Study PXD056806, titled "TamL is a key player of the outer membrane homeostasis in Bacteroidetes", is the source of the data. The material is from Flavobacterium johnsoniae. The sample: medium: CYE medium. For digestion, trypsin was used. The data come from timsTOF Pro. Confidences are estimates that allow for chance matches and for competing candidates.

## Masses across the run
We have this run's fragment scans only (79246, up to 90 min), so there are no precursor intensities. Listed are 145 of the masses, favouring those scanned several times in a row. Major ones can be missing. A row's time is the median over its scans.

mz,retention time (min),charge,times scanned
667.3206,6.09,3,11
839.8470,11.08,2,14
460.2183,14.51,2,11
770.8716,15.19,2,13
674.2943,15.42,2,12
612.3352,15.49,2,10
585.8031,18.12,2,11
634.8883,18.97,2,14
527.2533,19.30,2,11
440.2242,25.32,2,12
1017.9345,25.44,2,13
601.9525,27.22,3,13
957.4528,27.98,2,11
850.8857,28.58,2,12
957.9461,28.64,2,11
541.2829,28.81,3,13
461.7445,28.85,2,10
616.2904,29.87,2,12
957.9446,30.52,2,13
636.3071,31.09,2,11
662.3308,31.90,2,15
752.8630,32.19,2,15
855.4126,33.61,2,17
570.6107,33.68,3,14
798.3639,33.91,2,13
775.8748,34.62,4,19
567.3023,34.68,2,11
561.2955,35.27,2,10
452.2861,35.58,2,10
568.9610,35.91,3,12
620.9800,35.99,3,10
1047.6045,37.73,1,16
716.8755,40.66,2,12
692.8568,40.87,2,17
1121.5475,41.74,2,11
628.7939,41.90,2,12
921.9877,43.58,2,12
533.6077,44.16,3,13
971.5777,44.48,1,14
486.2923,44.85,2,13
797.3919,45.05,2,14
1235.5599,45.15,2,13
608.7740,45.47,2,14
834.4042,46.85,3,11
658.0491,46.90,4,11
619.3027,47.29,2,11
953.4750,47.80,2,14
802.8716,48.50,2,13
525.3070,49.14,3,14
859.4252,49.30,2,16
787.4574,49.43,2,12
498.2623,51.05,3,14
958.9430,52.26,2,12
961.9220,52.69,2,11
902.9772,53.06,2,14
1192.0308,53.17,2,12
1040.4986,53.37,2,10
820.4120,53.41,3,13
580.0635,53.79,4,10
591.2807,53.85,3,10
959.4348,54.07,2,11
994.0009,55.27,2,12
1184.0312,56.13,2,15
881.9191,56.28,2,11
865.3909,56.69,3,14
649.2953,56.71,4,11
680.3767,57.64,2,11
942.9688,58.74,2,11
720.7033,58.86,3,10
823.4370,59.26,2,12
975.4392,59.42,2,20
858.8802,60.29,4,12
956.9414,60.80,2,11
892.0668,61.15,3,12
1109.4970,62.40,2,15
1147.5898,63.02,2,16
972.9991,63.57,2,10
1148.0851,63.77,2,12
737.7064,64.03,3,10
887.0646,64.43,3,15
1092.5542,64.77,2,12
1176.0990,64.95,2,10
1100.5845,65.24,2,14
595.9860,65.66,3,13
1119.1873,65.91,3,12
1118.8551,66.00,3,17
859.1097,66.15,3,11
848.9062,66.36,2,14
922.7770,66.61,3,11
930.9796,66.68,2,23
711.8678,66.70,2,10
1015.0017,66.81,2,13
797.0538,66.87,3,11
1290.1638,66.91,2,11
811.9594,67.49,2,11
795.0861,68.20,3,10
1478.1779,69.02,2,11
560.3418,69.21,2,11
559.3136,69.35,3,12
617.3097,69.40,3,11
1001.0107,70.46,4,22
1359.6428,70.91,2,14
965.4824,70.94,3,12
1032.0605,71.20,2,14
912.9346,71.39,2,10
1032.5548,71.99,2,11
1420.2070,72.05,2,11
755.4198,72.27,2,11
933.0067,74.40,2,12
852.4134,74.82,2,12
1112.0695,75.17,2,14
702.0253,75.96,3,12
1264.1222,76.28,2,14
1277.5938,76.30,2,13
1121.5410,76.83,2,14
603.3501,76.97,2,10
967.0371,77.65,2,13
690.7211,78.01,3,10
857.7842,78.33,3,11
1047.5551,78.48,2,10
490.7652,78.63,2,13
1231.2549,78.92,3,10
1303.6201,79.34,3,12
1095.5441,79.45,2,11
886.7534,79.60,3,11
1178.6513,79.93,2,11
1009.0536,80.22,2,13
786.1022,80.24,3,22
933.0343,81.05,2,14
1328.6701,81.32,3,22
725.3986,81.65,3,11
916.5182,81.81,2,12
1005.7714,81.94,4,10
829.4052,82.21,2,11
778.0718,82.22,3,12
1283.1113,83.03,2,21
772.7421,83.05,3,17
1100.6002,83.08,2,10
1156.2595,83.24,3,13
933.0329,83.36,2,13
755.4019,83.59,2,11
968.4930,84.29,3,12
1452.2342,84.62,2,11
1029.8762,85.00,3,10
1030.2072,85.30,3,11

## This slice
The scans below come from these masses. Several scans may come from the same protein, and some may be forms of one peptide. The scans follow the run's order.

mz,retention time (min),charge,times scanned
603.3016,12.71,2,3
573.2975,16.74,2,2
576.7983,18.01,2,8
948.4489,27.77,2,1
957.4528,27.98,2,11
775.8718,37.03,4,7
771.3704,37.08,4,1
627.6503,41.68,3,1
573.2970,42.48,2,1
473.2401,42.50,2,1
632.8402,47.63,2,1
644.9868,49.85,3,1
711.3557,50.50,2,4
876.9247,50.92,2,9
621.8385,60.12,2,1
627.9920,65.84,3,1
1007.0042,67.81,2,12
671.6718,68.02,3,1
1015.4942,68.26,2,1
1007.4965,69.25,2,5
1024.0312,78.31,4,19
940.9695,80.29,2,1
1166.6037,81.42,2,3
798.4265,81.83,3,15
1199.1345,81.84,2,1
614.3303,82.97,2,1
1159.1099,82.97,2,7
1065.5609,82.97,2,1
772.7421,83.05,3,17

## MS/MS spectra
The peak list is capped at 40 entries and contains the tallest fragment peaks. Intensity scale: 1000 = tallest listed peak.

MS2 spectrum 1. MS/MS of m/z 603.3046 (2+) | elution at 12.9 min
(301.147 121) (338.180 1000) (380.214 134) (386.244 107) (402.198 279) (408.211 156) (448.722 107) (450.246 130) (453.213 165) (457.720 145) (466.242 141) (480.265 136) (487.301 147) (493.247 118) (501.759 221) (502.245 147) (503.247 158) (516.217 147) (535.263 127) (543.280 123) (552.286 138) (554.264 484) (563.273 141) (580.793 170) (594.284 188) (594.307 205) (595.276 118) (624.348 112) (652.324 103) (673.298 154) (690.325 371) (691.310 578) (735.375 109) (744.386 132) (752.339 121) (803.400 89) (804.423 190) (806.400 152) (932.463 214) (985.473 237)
Peak annotations:
338.180 y2 +YR
453.213 y3 +N(deam)
554.264 y4 +T
691.310 y5 +H
932.463 y7 +QI
502.245 y8^2 +A
402.198 b4
673.298 y5-18
457.720 y7-18^2
985.473 y8-18
493.247 y8-18^2
735.375 b7-18
594.284 precursor-18^2
450.246 int AQIH
Potential peptides:
  TTAQIHTN(deam)YR, 0.80
  TTAQIHTNYR with an M+1 precursor, 0.10
A deamidated peptide is hard to tell from a heavier isotope of the unmodified one.
From: Outer membrane protein beta-barrel domain-containing protein (Fjoh_1311, A5FKD0)

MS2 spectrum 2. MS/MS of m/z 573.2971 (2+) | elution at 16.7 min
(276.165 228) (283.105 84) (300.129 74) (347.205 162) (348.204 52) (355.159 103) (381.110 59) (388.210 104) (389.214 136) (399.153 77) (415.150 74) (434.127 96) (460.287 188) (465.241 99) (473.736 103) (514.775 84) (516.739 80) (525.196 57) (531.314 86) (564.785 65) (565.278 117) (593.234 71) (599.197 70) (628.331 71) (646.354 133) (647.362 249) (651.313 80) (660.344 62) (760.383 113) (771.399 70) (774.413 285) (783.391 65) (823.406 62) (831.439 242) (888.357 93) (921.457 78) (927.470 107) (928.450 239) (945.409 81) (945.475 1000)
Peak annotations:
276.165 y2 +TR
347.205 y3 +A
460.287 y4 +L
646.354 y6 +DA
774.413 y7 +Q
831.439 y8 +G
945.475 y9 +N
927.470 y9-18
928.450 y9-17
355.159 b4-17
564.785 precursor-17^2
300.129 int NGQ
Potential peptides:
  TVNGQDALATR, 0.99
From: Outer membrane protein beta-barrel domain-containing protein (Fjoh_1311, A5FKD0)

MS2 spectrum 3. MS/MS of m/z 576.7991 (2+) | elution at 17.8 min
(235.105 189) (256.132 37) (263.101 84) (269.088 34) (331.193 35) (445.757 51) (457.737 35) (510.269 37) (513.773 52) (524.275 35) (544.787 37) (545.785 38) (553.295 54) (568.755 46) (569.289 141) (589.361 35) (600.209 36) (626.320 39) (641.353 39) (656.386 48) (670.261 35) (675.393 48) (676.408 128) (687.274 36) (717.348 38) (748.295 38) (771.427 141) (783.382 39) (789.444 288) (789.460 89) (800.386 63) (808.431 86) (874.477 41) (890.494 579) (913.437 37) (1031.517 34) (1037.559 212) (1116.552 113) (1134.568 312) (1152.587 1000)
Peak annotations:
675.393 y6
789.444 y7 +N
890.494 y8 +T
445.757 y8^2
1037.559 y9 +F
263.101 b2 +DF
771.427 y7-18
235.105 a2
1152.587 precursor
Potential peptides:
  DFTNSEALKK, 0.90
From: Aminomethyltransferase (gcvT, A0A1M7BDJ6)

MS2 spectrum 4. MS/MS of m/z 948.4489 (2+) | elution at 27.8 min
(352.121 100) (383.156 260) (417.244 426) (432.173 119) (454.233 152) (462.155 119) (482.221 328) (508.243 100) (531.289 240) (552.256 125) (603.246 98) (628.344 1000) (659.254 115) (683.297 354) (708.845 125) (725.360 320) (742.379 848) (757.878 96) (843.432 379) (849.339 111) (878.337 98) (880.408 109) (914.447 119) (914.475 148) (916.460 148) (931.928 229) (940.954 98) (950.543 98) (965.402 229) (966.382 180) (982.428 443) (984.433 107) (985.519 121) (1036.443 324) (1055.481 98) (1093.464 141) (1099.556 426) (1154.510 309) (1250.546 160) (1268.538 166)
Peak annotations:
417.244 y4
531.289 y5 +N
628.344 y6 +P
742.379 y7 +N
843.432 y8 +T
914.475 y9 +A
985.519 y10 +A
1099.556 y11 +N
383.156 b4
482.221 b5 +V
683.297 b7 +NS
982.428 b10 +NNA
1154.510 b12 +AT
1268.538 b13 +N
725.360 y7-17
965.402 b10-17
1036.443 b11-17
1250.546 b13-18
454.233 a5
Potential peptides:
  D(-h2o)GLDVNSNNAATNPNGVNK, 0.40
  DGLD(-h2o)VNSNNAATNPNGVNK, 0.40
  other, 0.20
These differ only in where the modification sits.
From: Outer membrane protein beta-barrel domain-containing protein (Fjoh_1311, A5FKD0)

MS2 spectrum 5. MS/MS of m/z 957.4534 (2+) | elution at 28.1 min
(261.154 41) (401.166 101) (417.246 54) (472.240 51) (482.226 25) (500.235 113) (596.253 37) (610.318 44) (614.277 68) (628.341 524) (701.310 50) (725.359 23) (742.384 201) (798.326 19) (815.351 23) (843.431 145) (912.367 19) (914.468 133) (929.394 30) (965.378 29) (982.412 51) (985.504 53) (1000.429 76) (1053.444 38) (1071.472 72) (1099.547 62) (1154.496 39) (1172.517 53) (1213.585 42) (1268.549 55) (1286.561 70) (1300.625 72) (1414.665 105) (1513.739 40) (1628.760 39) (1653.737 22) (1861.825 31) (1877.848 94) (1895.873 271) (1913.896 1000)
Peak annotations:
261.154 y2 +NK
417.246 y4 +GV
628.341 y6 +PN
742.384 y7 +N
843.431 y8 +T
914.468 y9 +A
985.504 y10 +A
1099.547 y11 +N
1213.585 y12 +N
1300.625 y13 +S
1414.665 y14 +N
1513.739 y15 +V
1628.760 y16 +D
401.166 b4
500.235 b5 +V
614.277 b6 +N
701.310 b7 +S
815.351 b8 +N
929.394 b9 +N
1000.429 b10 +A
1071.472 b11 +A
1172.517 b12 +T
1286.561 b13 +N
1653.737 b17
725.359 y7-17
482.226 b5-18
798.326 b8-17
912.367 b9-17
982.412 b10-18
1154.496 b12-18
1268.549 b13-18
472.240 a5
1913.896 precursor
Potential peptides:
  DGLDVNSNNAATNPNGVNK, 0.99
From: Outer membrane protein beta-barrel domain-containing protein (Fjoh_1311, A5FKD0)

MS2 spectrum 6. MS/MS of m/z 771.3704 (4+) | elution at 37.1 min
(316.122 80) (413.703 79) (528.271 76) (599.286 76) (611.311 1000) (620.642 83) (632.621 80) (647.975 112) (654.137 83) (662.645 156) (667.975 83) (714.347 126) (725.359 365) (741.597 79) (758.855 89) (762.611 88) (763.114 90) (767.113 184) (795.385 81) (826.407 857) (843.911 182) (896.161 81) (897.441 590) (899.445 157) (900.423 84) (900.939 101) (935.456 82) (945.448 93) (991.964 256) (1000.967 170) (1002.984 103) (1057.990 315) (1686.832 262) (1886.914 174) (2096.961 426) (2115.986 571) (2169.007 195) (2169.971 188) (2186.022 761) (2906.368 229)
Peak annotations:
611.311 y6
725.359 y7 +N
826.407 y8 +T
413.703 y8^2
897.441 y9 +A
900.423 b16^2
1886.914 b17 +S
1000.967 b18^2 +N
1057.990 b19^2 +N
2186.022 b20 +A
935.456 b17-17^2
991.964 b18-18^2
2096.961 b19-18
2169.007 b20-17
767.113 precursor-17^4
316.122 int NSN
Potential peptides:
  TTAQIHTNYRDGLDVNSNNAATNPNGVN(-nh3)K, 0.20
  TTAQIHTNYRDGLDVNSNNAATNPN(-nh3)GVNK, 0.20
  other, 0.60
These differ only in where the modification sits.
From: Outer membrane protein beta-barrel domain-containing protein (Fjoh_1311, A5FKD0), if the peptide is right

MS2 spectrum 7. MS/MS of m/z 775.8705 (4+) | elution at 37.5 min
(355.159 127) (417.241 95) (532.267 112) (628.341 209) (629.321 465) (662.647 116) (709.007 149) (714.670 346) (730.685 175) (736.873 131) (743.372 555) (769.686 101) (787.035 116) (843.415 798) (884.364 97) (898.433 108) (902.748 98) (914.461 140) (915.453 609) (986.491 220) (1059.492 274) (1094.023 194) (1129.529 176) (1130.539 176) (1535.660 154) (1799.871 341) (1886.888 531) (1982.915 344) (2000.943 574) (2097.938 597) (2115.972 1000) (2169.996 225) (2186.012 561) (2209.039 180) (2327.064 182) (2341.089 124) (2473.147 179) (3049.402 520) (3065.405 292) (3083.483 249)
Peak annotations:
417.241 y4
532.267 y5 +N(deam)
629.321 y6 +P
743.372 y7 +N
915.453 y9 +AT
986.491 y10 +A
843.415 b15^2
1799.871 b16 +N
1886.888 b17 +S
2000.943 b18 +N
2186.012 b20 +NA
898.433 y9-17
1982.915 b18-18
2097.938 b19-17
2341.089 b22-17
Potential peptides:
  TTAQIHTNYRDGLDVNSNNAATNPN(deam)GVNK, 0.85
  other, 0.15
From: Outer membrane protein beta-barrel domain-containing protein (Fjoh_1311, A5FKD0)

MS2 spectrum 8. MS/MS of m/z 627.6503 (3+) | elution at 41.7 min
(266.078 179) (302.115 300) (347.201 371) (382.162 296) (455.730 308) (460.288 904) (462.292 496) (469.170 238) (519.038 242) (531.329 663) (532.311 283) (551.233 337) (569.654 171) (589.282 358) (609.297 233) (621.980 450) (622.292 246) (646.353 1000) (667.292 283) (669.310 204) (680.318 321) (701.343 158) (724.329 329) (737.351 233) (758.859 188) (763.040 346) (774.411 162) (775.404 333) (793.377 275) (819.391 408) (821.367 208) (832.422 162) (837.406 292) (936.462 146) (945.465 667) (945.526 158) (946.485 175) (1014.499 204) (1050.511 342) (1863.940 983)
Compared with scan 2, this peptide measures about 735.35 Da heavier. The peaks in common include scan 2's y3, y4, y6, y7 and y9.
Peak annotations:
347.201 y3 +ATR
460.288 y4 +L
531.329 y5 +A
646.353 y6 +D
774.411 y7 +Q
945.465 y9 +NG
589.282 b5
837.406 b7 +FT
936.462 b8 +V
1050.511 b9 +N
819.391 b7-18
609.297 b11-18^2
667.292 b12-17^2
758.859 b14-18^2
621.980 precursor-17^3
Potential peptides:
  KETTEFTVNGQDALATR, 0.99
From: Outer membrane protein beta-barrel domain-containing protein (Fjoh_1311, A5FKD0)

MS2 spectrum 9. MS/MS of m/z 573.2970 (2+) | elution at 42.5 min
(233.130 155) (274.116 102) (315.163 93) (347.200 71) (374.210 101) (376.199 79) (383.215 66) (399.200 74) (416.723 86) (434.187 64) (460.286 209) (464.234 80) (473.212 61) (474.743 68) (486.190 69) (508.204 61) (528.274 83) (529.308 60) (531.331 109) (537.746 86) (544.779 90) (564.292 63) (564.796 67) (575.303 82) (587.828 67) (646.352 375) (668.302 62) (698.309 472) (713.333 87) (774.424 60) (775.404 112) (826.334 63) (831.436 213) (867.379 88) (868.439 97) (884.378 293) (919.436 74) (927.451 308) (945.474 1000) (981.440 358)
The same precursor as scan 2, but 26 min later. The peaks in common include scan 2's y3, y4, y6, y7, y8 and y9.
Peak annotations:
347.200 y3 +ATR
460.286 y4 +L
531.331 y5 +A
646.352 y6 +D
774.424 y7 +Q
831.436 y8 +G
945.474 y9 +N
315.163 b3 +TVN
927.451 y9-18
464.234 y9-18^2
668.302 b7-18
564.292 precursor-18^2
564.796 precursor-17^2
399.200 int VNGQ
Potential peptides:
  TVNGQDALATR, 0.99
From: Outer membrane protein beta-barrel domain-containing protein (Fjoh_1311, A5FKD0)

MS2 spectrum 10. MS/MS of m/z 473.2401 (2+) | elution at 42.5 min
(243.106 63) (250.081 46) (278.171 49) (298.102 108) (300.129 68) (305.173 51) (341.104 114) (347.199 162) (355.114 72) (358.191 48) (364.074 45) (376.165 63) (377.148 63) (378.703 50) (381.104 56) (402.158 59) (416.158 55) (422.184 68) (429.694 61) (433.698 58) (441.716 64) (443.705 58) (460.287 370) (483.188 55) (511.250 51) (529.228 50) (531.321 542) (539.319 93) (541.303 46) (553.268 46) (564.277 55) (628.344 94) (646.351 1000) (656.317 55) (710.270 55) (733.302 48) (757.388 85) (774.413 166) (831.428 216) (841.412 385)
Compared with scan 9, the neutral mass is about 200.11 Da lighter. The peaks in common include scan 9's y3, y4, y5, y6, y7 and y8.
Peak annotations:
347.199 y3 +ATR
460.287 y4 +L
531.321 y5 +A
646.351 y6 +D
774.413 y7 +Q
831.428 y8 +G
300.129 b3 +NGQ
628.344 y6-18
757.388 y7-17
378.703 y7-18^2
Potential peptides:
  NGQDALATR, 0.99
From: Outer membrane protein beta-barrel domain-containing protein (Fjoh_1311, A5FKD0)

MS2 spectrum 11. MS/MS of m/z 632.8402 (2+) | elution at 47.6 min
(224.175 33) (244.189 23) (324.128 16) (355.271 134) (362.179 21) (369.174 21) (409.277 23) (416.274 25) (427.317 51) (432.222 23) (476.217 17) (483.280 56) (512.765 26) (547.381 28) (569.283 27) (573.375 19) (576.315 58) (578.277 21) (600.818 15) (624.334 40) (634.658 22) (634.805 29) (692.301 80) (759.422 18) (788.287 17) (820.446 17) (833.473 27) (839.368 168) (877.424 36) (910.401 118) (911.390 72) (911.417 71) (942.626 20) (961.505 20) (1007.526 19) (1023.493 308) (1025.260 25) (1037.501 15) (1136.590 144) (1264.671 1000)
Peak annotations:
432.222 y3 +QER
692.301 y5 +EM
839.368 y6 +F
910.401 y7 +A
1023.493 y8 +I
1136.590 y9 +L
355.271 b3 +KLI
573.375 b5 +AF
833.473 b7 +EM
961.505 b8 +Q
224.175 b2-18
409.277 b4-17
624.334 precursor-17^2
1264.671 precursor
Potential peptides:
  KLIAFEMQER, 0.99
From: Aminomethyltransferase (gcvT, A0A1M7BDJ6)

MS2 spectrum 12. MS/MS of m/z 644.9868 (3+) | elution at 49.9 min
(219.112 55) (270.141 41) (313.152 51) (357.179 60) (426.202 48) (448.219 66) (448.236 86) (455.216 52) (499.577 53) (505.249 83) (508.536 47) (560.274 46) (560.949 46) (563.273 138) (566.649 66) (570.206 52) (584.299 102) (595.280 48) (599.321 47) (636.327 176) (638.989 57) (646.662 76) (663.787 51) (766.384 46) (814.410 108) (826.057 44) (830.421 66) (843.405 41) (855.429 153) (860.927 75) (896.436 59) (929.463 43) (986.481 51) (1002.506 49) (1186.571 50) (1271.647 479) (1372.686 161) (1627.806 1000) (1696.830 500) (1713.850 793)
Peak annotations:
448.236 y4
855.429 y8
1002.506 y9 +F
1271.647 y12 +PTA
636.327 y12^2
1372.686 y13 +T
1627.806 y16 +PTG
814.410 y16^2
219.112 b2 +AF
1696.830 y17-18
638.989 precursor-18^3
357.179 int PTGT
Potential peptides:
  AFSPTGTPTAFGNVHSVDK, 0.90
From: Outer membrane protein beta-barrel domain-containing protein (Fjoh_1311, A5FKD0)

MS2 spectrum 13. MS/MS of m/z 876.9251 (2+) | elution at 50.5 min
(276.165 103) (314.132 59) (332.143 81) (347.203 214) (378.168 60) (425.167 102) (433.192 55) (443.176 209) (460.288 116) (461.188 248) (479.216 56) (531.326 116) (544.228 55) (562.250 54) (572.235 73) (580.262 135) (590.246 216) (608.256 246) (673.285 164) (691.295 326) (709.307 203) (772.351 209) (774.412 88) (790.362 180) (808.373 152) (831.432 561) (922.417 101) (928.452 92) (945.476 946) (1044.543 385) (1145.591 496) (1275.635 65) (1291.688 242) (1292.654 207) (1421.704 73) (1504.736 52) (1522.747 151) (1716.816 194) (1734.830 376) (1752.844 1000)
Compared with scan 8, this peptide measures about 128.09 Da lighter. The peaks in common include that scan's y3, y4, y5, y7 and y9. Moved by the same mass: that scan's b5 to 461.188 (b4 here), b7 to 709.307 (b6 here), b8 to 808.373 (b7 here), b9 to 922.417 (b8 here).
Peak annotations:
276.165 y2 +TR
347.203 y3 +A
460.288 y4 +L
531.326 y5 +A
774.412 y7 +QD
831.432 y8 +G
945.476 y9 +N
1044.543 y10 +V
1145.591 y11 +T
1292.654 y12 +F
1421.704 y13 +E
1522.747 y14 +T
332.143 b3 +ETT
461.188 b4 +E
608.256 b5 +F
709.307 b6 +T
808.373 b7 +V
922.417 b8 +N
928.452 y9-17
1275.635 y12-17
1504.736 y14-18
314.132 b3-18
443.176 b4-18
590.246 b5-18
691.295 b6-18
790.362 b7-18
433.192 a4
580.262 a5
1752.844 precursor
378.168 int TEF
479.216 int TTEF
Potential peptides:
  ETTEFTVNGQDALATR, 0.99
From: Outer membrane protein beta-barrel domain-containing protein (Fjoh_1311, A5FKD0)

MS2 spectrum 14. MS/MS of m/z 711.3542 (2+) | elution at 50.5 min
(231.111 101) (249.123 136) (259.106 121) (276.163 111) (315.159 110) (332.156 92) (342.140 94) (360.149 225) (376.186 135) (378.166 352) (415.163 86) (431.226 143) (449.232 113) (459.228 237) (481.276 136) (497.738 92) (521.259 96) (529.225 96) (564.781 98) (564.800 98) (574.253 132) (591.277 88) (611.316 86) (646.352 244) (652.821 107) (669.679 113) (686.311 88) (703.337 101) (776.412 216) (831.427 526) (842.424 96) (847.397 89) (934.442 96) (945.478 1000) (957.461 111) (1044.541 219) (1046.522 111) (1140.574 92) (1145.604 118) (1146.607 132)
Compared with scan 2, this peptide measures about 276.11 Da heavier. Recurring here: scan 2's y2, y6, y8 and y9.
Peak annotations:
276.163 y2 +TR
646.352 y6
831.427 y8 +GQ
945.478 y9 +N
1044.541 y10 +V
1145.604 y11 +T
378.166 b3 +EFT
591.277 b5 +VN
564.781 y11-17^2
259.106 b2-18
360.149 b3-18
459.228 b4-18
574.253 b5-17
249.123 a2
1146.607 y11 13C
Potential peptides:
  EFTVNGQDALATR, 0.99
From: Outer membrane protein beta-barrel domain-containing protein (Fjoh_1311, A5FKD0)

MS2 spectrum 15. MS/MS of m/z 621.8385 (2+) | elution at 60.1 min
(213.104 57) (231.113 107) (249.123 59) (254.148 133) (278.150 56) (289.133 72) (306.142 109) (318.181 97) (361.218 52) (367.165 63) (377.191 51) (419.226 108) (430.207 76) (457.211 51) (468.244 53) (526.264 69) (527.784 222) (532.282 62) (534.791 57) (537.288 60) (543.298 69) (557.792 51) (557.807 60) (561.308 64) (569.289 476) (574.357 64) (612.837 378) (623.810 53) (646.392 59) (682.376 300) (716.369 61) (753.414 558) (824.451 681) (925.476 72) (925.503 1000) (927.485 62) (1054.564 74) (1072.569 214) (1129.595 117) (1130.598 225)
Peak annotations:
569.289 y5
682.376 y6 +L
753.414 y7 +A
824.451 y8 +A
925.503 y9 +T
1072.569 y10 +F
1129.595 y11 +G
318.181 b3 +IGF
419.226 b4 +T
561.308 b6 +AA
1054.564 y10-18
527.784 y10-18^2
543.298 b6-18
612.837 precursor-18^2
231.113 int FT-18
249.123 int FT
Potential peptides:
  IGFTAALGTTYK, 0.99
From: Outer membrane protein beta-barrel domain-containing protein (Fjoh_1311, A5FKD0)

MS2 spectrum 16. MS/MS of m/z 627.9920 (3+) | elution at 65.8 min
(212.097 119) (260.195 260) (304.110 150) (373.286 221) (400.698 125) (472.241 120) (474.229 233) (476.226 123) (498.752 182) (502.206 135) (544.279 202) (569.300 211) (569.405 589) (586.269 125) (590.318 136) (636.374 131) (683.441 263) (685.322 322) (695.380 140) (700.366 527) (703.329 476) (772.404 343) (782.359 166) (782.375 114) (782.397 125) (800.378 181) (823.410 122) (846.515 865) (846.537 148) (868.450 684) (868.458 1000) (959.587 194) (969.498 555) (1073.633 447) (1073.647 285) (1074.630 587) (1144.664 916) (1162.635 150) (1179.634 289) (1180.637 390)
Peak annotations:
544.279 y4
700.366 y6 +GV
868.458 y8 +PA
969.498 y9 +T
1179.634 y11 +PI
590.318 y11^2
703.329 b7
800.378 b8 +P
1162.635 y11-17
782.397 y15-18^2
685.322 b7-18
782.375 b8-18
1180.637 y11 13C
Potential peptides:
  AQTTSDVPITPAGVYSFK, 0.90
From: Outer membrane protein beta-barrel domain-containing protein (Fjoh_1311, A5FKD0)

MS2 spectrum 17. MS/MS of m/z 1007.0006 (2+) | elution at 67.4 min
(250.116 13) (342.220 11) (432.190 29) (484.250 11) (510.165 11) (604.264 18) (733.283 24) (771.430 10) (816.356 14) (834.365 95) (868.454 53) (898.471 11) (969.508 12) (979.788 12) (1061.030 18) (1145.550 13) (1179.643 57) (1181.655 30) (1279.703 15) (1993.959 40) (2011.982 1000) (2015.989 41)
Compared with scan 16, this peptide measures about 131.03 Da heavier. Recurring here: scan 16's y8, y9 and y11. Shifted by that mass: scan 16's b7 to 834.365 (b8 here).
Peak annotations:
868.454 y8
969.508 y9 +T
1179.643 y11 +PI
432.190 b4
834.365 b8
1145.550 b11 +PIT
816.356 b8-18
Potential peptides:
  MAQTTSDVPITPAGVYSFK, 0.60
  other, 0.40
From: Outer membrane protein beta-barrel domain-containing protein (Fjoh_1311, A5FKD0), if the peptide is right

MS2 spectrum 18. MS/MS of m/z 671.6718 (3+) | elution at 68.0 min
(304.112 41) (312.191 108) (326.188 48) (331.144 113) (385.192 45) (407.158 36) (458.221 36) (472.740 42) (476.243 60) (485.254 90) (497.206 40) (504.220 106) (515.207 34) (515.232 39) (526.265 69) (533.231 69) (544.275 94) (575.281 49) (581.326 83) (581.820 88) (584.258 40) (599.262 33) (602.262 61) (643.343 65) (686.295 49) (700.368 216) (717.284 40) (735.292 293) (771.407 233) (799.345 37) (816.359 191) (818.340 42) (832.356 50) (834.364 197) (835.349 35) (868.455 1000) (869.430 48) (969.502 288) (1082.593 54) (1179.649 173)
Against scan 16, the neutral mass is about 131.04 Da heavier. Recurring here: scan 16's y4, y6, y8, y9 and y11. Shifted by that mass: scan 16's b7 to 834.364 (b8 here).
Peak annotations:
544.275 y4
643.343 y5 +V
700.368 y6 +G
771.407 y7 +A
868.455 y8 +P
969.502 y9 +T
485.254 y9^2
1082.593 y10 +I
1179.649 y11 +P
331.144 b3 +MAQ
533.231 b5 +TT
735.292 b7 +SD
834.364 b8 +V
526.265 y4-18
476.243 y9-18^2
581.326 y11-18^2
581.820 y11-17^2
515.232 b5-18
602.262 b6-18
717.284 b7-18
816.359 b8-18
304.112 int TSD
312.191 int PIT
575.281 int PAGVYS
Potential peptides:
  MAQTTSDVPITPAGVYSFK, 0.99
From: Outer membrane protein beta-barrel domain-containing protein (Fjoh_1311, A5FKD0)

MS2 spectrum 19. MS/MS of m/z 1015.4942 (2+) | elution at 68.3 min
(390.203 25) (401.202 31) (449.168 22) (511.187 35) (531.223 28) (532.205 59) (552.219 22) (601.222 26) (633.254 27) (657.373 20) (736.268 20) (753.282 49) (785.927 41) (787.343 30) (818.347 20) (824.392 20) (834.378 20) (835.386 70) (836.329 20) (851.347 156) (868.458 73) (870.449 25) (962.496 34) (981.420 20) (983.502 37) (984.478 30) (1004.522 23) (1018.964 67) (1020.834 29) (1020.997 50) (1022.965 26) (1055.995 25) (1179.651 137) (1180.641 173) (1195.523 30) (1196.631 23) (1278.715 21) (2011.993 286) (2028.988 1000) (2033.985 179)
Relative to scan 18, the neutral mass is about 16.98 Da heavier. Recurring here: that scan's y8 and y11. Shifted by that mass: scan 18's b8 to 851.347.
Peak annotations:
868.458 y8
1179.651 y11 +PIT
1278.715 y12 +V
449.168 b4
851.347 b8
532.205 b5-18
983.502 precursor-64^2
Potential peptides:
  M(ox)AQ(deam)TTSDVPITPAGVYSFK, 0.55
  other, 0.45
From: Outer membrane protein beta-barrel domain-containing protein (Fjoh_1311, A5FKD0), if the peptide is right

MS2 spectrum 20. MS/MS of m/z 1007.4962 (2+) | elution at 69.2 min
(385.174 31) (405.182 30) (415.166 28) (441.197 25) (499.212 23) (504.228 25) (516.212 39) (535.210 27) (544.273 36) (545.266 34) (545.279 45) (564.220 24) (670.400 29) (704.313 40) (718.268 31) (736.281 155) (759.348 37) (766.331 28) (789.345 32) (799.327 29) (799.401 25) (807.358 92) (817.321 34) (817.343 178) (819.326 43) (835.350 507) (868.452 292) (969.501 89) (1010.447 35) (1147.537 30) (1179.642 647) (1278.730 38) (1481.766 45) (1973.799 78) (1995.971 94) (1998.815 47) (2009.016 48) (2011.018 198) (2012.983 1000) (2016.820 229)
Relative to scan 18, this peptide measures about 0.98 Da heavier. The peaks in common include scan 18's y4, y8, y9 and y11. Shifted by that mass: that scan's b7 to 736.281, b8 to 835.350.
Peak annotations:
544.273 y4
868.452 y8
969.501 y9 +T
1179.642 y11 +PI
736.281 b7
835.350 b8 +V
415.166 b4-18
516.212 b5-18
718.268 b7-18
817.343 b8-18
807.358 a8
Potential peptides:
  MAQ(deam)TTSDVPITPAGVYSFK, 0.80
  other, 0.20
From: Outer membrane protein beta-barrel domain-containing protein (Fjoh_1311, A5FKD0), if the peptide is right

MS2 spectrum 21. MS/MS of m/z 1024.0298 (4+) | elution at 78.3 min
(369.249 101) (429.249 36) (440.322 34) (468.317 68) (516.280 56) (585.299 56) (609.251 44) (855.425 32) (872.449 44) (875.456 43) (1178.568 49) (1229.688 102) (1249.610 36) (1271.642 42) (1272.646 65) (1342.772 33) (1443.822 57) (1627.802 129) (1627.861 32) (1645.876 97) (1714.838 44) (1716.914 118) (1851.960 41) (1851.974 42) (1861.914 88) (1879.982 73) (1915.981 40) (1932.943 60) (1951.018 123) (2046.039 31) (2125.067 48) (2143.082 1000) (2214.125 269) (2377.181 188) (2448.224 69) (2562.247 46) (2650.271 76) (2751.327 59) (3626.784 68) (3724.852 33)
Against scan 12, the neutral mass is about 2160.15 Da heavier. The peaks in common include scan 12's y8, y12 and y16.
Peak annotations:
585.299 y5
855.425 y8 +GNV
1271.642 y12
1627.802 y16
1714.838 y17 +S
1861.914 y18 +F
1932.943 y19 +A
2046.039 y20 +I
2143.082 y21 +P
2214.125 y22 +A
2377.181 y23 +Y
2448.224 y24 +A
2650.271 y26 +SD
2751.327 y27 +T
3724.852 y36
369.249 b4
468.317 b5 +V
1229.688 b12
1342.772 b13 +I
1443.822 b14 +T
1645.876 b16 +SD
1716.914 b17 +A
1879.982 b18 +Y
1951.018 b19 +A
2125.067 y21-18
1627.861 b16-18
440.322 a5
1851.974 a18
429.249 int PIAF
516.280 int PIAFS
1272.646 y12 13C
Potential peptides:
  VGVLVPIHGDLEITSDAYAPIAFSPTGTPTAFGNVHSVDK, 0.90
From: Outer membrane protein beta-barrel domain-containing protein (Fjoh_1311, A5FKD0)

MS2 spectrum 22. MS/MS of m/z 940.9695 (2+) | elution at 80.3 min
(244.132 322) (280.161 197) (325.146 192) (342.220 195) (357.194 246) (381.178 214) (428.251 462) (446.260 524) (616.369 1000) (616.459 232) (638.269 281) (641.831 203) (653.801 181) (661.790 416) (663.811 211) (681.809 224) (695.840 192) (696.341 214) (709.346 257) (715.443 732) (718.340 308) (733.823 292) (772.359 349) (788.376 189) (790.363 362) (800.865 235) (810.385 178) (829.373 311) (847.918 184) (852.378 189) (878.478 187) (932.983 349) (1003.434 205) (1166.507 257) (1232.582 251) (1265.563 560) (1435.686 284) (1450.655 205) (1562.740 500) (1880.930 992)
Peak annotations:
446.260 y5
616.369 y7 +GI
715.443 y8 +V
244.132 b2 +DK
829.373 b7
1003.434 b9 +SS
1166.507 b10 +Y
1265.563 b11 +V
661.790 b12^2 +G
1435.686 b13 +I
718.340 b13^2
790.363 b15^2 +SG
428.251 y5-18
709.346 b13-18^2
1880.930 precursor
357.194 int KPM
Potential peptides:
  DKPMDELSSYVGISGLGL, 0.90
From: Outer membrane protein beta-barrel domain-containing protein (Fjoh_1311, A5FKD0)

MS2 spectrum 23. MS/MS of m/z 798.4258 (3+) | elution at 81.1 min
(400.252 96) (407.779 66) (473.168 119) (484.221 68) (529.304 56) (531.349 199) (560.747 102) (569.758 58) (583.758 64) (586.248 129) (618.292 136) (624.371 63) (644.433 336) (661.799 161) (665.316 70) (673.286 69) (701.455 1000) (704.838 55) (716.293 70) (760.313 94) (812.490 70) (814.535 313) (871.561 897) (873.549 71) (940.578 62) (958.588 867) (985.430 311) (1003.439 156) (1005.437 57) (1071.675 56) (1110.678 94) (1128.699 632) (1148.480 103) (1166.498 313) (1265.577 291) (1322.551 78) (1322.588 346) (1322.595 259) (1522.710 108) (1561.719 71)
Peak annotations:
531.349 y5
644.433 y6 +L
701.455 y7 +G
814.535 y8 +L
871.561 y9 +G
958.588 y10 +S
1071.675 y11 +I
1128.699 y12 +G
716.293 b6
1003.439 b9 +LSS
1166.498 b10 +Y
583.758 b10^2
1265.577 b11 +V
1322.595 b12 +G
661.799 b12^2
1522.710 b14 +IS
940.578 y10-18
1110.678 y12-18
985.430 b9-18
1148.480 b10-18
1561.719 b15-18
473.168 int PMDE
673.286 int PMDELS
Potential peptides:
  DKPMDELSSYVGISGLGLTLGLK, 0.50
  DKPMDELSSYVGISGLGLTLGIK, 0.50
Leucine and isoleucine cannot be told apart here.
From: Outer membrane protein beta-barrel domain-containing protein (Fjoh_1311, A5FKD0)

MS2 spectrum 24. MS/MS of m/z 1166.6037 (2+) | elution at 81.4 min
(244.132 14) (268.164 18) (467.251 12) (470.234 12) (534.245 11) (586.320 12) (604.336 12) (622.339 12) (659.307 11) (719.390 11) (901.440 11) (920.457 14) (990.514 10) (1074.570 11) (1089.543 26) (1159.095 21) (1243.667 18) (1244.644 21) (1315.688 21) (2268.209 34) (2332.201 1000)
Peak annotations:
470.234 y4
1243.667 y11
622.339 y11^2
244.132 b3 +SVG
586.320 b6 +QIT
1089.543 b11
901.440 b9-18
2332.201 precursor
Potential peptides:
  SVGQITAFDVAPAVVM(ox)FLGEHK, 0.60
  other, 0.40
From: Outer membrane protein beta-barrel domain-containing protein (Fjoh_1311, A5FKD0), if the peptide is right

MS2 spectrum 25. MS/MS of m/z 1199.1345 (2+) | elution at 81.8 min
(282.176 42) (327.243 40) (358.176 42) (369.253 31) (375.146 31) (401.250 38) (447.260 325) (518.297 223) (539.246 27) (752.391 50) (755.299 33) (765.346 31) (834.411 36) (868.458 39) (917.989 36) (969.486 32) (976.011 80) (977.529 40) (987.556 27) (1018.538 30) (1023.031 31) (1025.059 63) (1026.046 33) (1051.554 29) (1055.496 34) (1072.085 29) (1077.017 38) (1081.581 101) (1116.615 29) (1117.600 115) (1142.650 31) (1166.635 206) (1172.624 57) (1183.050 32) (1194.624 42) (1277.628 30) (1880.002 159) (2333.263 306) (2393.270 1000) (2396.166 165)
Against scan 21, this peptide measures about 1695.84 Da lighter. Recurring here: that scan's b4 and b18. Moved by the same mass: that scan's y22 to 518.297 (y5 here), y24 to 752.391 (y7 here), y27 to 1055.496 (y10 here).
Peak annotations:
447.260 y4
518.297 y5 +A
752.391 y7 +AY
1055.496 y10 +TSD
369.253 b4
987.556 b10
1880.002 b18
976.011 b19^2 +A
1116.615 b22^2 +PIA
1072.085 b21-18^2
Potential peptides:
  VGVLVPIHGDLEITSDAYAPIAF, 0.90
From: Outer membrane protein beta-barrel domain-containing protein (Fjoh_1311, A5FKD0)

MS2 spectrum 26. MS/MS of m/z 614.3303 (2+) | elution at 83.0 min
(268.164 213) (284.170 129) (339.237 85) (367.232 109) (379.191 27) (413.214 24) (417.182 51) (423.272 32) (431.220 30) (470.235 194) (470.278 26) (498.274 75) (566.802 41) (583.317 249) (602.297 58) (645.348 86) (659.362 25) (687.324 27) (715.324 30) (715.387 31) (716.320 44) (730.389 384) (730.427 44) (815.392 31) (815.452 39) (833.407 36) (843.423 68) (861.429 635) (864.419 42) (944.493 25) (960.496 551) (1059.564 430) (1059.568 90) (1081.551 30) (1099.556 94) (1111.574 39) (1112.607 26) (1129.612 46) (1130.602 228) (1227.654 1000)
Peak annotations:
284.170 y2 +HK
413.214 y3 +E
470.235 y4 +G
583.317 y5 +L
730.389 y6 +F
861.429 y7 +M
431.220 y7^2
960.496 y8 +V
1059.564 y9 +V
1130.602 y10 +A
268.164 b3 +PAV
367.232 b4 +V
498.274 b5 +M
645.348 b6 +F
815.452 b8 +LG
944.493 b9 +E
1081.551 b10 +H
843.423 y7-18
1112.607 y10-18
339.237 a4
470.278 a5
1227.654 precursor
Potential peptides:
  PAVVMFLGEHK, 0.99
From: Outer membrane protein beta-barrel domain-containing protein (Fjoh_1311, A5FKD0)

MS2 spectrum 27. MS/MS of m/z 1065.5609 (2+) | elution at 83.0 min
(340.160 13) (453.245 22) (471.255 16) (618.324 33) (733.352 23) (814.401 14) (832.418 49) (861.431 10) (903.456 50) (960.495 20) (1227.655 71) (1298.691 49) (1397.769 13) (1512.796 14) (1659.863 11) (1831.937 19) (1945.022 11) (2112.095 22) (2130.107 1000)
Peak annotations:
861.431 y7
960.495 y8 +V
1227.655 y11 +PAV
1298.691 y12 +A
1397.769 y13 +V
1512.796 y14 +D
1659.863 y15 +F
1831.937 y17 +TA
1945.022 y18 +I
471.255 b5
618.324 b6 +F
733.352 b7 +D
832.418 b8 +V
903.456 b9 +A
453.245 b5-18
814.401 b8-18
2130.107 precursor
Potential peptides:
  GQITAFDVAPAVVMFLGEHK, 0.90
From: Outer membrane protein beta-barrel domain-containing protein (Fjoh_1311, A5FKD0)

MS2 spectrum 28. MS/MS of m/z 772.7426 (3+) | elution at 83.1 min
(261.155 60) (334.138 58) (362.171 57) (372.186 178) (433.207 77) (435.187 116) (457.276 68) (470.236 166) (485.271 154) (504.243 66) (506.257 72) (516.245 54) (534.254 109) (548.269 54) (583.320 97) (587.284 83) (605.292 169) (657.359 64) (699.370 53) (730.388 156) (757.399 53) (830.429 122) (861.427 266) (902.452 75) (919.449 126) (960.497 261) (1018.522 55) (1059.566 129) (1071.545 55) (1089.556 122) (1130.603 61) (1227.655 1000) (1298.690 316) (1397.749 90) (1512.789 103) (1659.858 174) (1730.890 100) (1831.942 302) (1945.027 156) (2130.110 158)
Against scan 27, this peptide measures about 186.10 Da heavier. The peaks in common include scan 27's y8, y11, y12, y13, y14, y15, y17 and y18. Shifted by that mass: that scan's b5 to 657.359 (b7 here), b7 to 919.449 (b9 here), b8 to 1018.522 (b10 here), b9 to 1089.556 (b11 here).
Peak annotations:
470.236 y4
583.320 y5 +L
730.388 y6 +F
861.427 y7 +M
960.497 y8 +V
1059.566 y9 +V
1130.603 y10 +A
1227.655 y11 +P
1298.690 y12 +A
1397.749 y13 +V
1512.789 y14 +D
1659.858 y15 +F
830.429 y15^2
1730.890 y16 +A
1831.942 y17 +T
1945.027 y18 +I
2130.110 y20 +GQ
372.186 b4
485.271 b5 +I
657.359 b7 +TA
919.449 b9 +FD
1018.522 b10 +V
1089.556 b11 +A
1071.545 b11-18
457.276 a5
334.138 int AFD
362.171 int FDV
433.207 int AFDV
435.187 int TAFD
Potential peptides:
  SVGQITAFDVAPAVVMFLGEHK, 0.99
From: Outer membrane protein beta-barrel domain-containing protein (Fjoh_1311, A5FKD0)

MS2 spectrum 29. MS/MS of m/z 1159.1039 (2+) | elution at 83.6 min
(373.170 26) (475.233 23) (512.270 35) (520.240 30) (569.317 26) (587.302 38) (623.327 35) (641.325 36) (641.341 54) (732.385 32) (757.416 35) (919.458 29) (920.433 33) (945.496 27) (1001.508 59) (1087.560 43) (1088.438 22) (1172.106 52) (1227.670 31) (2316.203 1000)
Against scan 28, this peptide measures about 0.99 Da heavier. The peaks in common include that scan's y11. Shifted by that mass: that scan's b4 to 373.170, b9 to 920.433.
Peak annotations:
1227.670 y11
373.170 b4
587.302 b6 +IT
920.433 b9 +AFD
641.341 y12-17^2
641.325 b7-17
1001.508 b10-18
Potential peptides:
  SVGQ(deam)ITAFDVAPAVVMFLGEHK, 0.55
  other, 0.45
From: Outer membrane protein beta-barrel domain-containing protein (Fjoh_1311, A5FKD0), if the peptide is right

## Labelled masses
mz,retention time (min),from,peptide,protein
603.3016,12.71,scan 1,TTAQIHTN(deam)YR (uncertain),Outer membrane protein beta-barrel domain-containing protein (A5FKD0)
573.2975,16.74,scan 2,TVNGQDALATR,Outer membrane protein beta-barrel domain-containing protein (A5FKD0)
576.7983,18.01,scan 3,DFTNSEALKK,gcvT
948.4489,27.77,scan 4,D(-h2o)GLDVNSNNAATNPNGVNK (site uncertain),Outer membrane protein beta-barrel domain-containing protein (A5FKD0)
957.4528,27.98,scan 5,DGLDVNSNNAATNPNGVNK,Outer membrane protein beta-barrel domain-containing protein (A5FKD0)
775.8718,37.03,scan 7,TTAQIHTNYRDGLDVNSNNAATNPN(deam)GVNK,Outer membrane protein beta-barrel domain-containing protein (A5FKD0)
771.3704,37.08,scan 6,TTAQIHTNYRDGLDVNSNNAATNPNGVN(-nh3)K (only a guess),"Outer membrane protein beta-barrel domain-containing protein (A5FKD0), if the peptide is right"
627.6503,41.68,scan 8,KETTEFTVNGQDALATR,Outer membrane protein beta-barrel domain-containing protein (A5FKD0)
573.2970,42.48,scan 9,TVNGQDALATR,Outer membrane protein beta-barrel domain-containing protein (A5FKD0)
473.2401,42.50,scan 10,NGQDALATR,Outer membrane protein beta-barrel domain-containing protein (A5FKD0)
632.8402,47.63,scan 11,KLIAFEMQER,gcvT
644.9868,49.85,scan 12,AFSPTGTPTAFGNVHSVDK,Outer membrane protein beta-barrel domain-containing protein (A5FKD0)
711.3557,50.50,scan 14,EFTVNGQDALATR,Outer membrane protein beta-barrel domain-containing protein (A5FKD0)
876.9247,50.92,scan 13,ETTEFTVNGQDALATR,Outer membrane protein beta-barrel domain-containing protein (A5FKD0)
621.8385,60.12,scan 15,IGFTAALGTTYK,Outer membrane protein beta-barrel domain-containing protein (A5FKD0)
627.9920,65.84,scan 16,AQTTSDVPITPAGVYSFK,Outer membrane protein beta-barrel domain-containing protein (A5FKD0)
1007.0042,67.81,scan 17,MAQTTSDVPITPAGVYSFK (uncertain),"Outer membrane protein beta-barrel domain-containing protein (A5FKD0), if the peptide is right"
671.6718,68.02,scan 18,MAQTTSDVPITPAGVYSFK,Outer membrane protein beta-barrel domain-containing protein (A5FKD0)
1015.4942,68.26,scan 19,M(ox)AQ(deam)TTSDVPITPAGVYSFK (uncertain),"Outer membrane protein beta-barrel domain-containing protein (A5FKD0), if the peptide is right"
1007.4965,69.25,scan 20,MAQ(deam)TTSDVPITPAGVYSFK (uncertain),"Outer membrane protein beta-barrel domain-containing protein (A5FKD0), if the peptide is right"
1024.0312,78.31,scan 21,VGVLVPIHGDLEITSDAYAPIAFSPTGTPTAFGNVHSVDK,Outer membrane protein beta-barrel domain-containing protein (A5FKD0)
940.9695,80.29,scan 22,DKPMDELSSYVGISGLGL,Outer membrane protein beta-barrel domain-containing protein (A5FKD0)
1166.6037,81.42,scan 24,SVGQITAFDVAPAVVM(ox)FLGEHK (uncertain),"Outer membrane protein beta-barrel domain-containing protein (A5FKD0), if the peptide is right"
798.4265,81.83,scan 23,DKPMDELSSYVGISGLGLTLGLK (I or L uncertain),Outer membrane protein beta-barrel domain-containing protein (A5FKD0)
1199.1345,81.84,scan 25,VGVLVPIHGDLEITSDAYAPIAF,Outer membrane protein beta-barrel domain-containing protein (A5FKD0)
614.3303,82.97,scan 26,PAVVMFLGEHK,Outer membrane protein beta-barrel domain-containing protein (A5FKD0)
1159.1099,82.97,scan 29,SVGQ(deam)ITAFDVAPAVVMFLGEHK (uncertain),"Outer membrane protein beta-barrel domain-containing protein (A5FKD0), if the peptide is right"
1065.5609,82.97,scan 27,GQITAFDVAPAVVMFLGEHK,Outer membrane protein beta-barrel domain-containing protein (A5FKD0)
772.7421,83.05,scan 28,SVGQITAFDVAPAVVMFLGEHK,Outer membrane protein beta-barrel domain-containing protein (A5FKD0)

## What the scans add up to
- Scans 1, 2, 4, 5, 7, 8, 9, 10, 12, 13, 14, 15, 16, 18, 21, 22, 23, 25, 26, 27 and 28: 19 peptides of Outer membrane protein beta-barrel domain-containing protein (Fjoh_1311, A5FKD0). These scans cover residues 109-149, 157-196, 203-214 and 237-305 of its 308 residues. Scans 6, 17, 19, 20, 24 and 29 may belong here too.
- Scans 3 and 11: 2 peptides of Aminomethyltransferase (gcvT, A0A1M7BDJ6). These scans cover residues 263-272 and 281-290 of its 360 residues.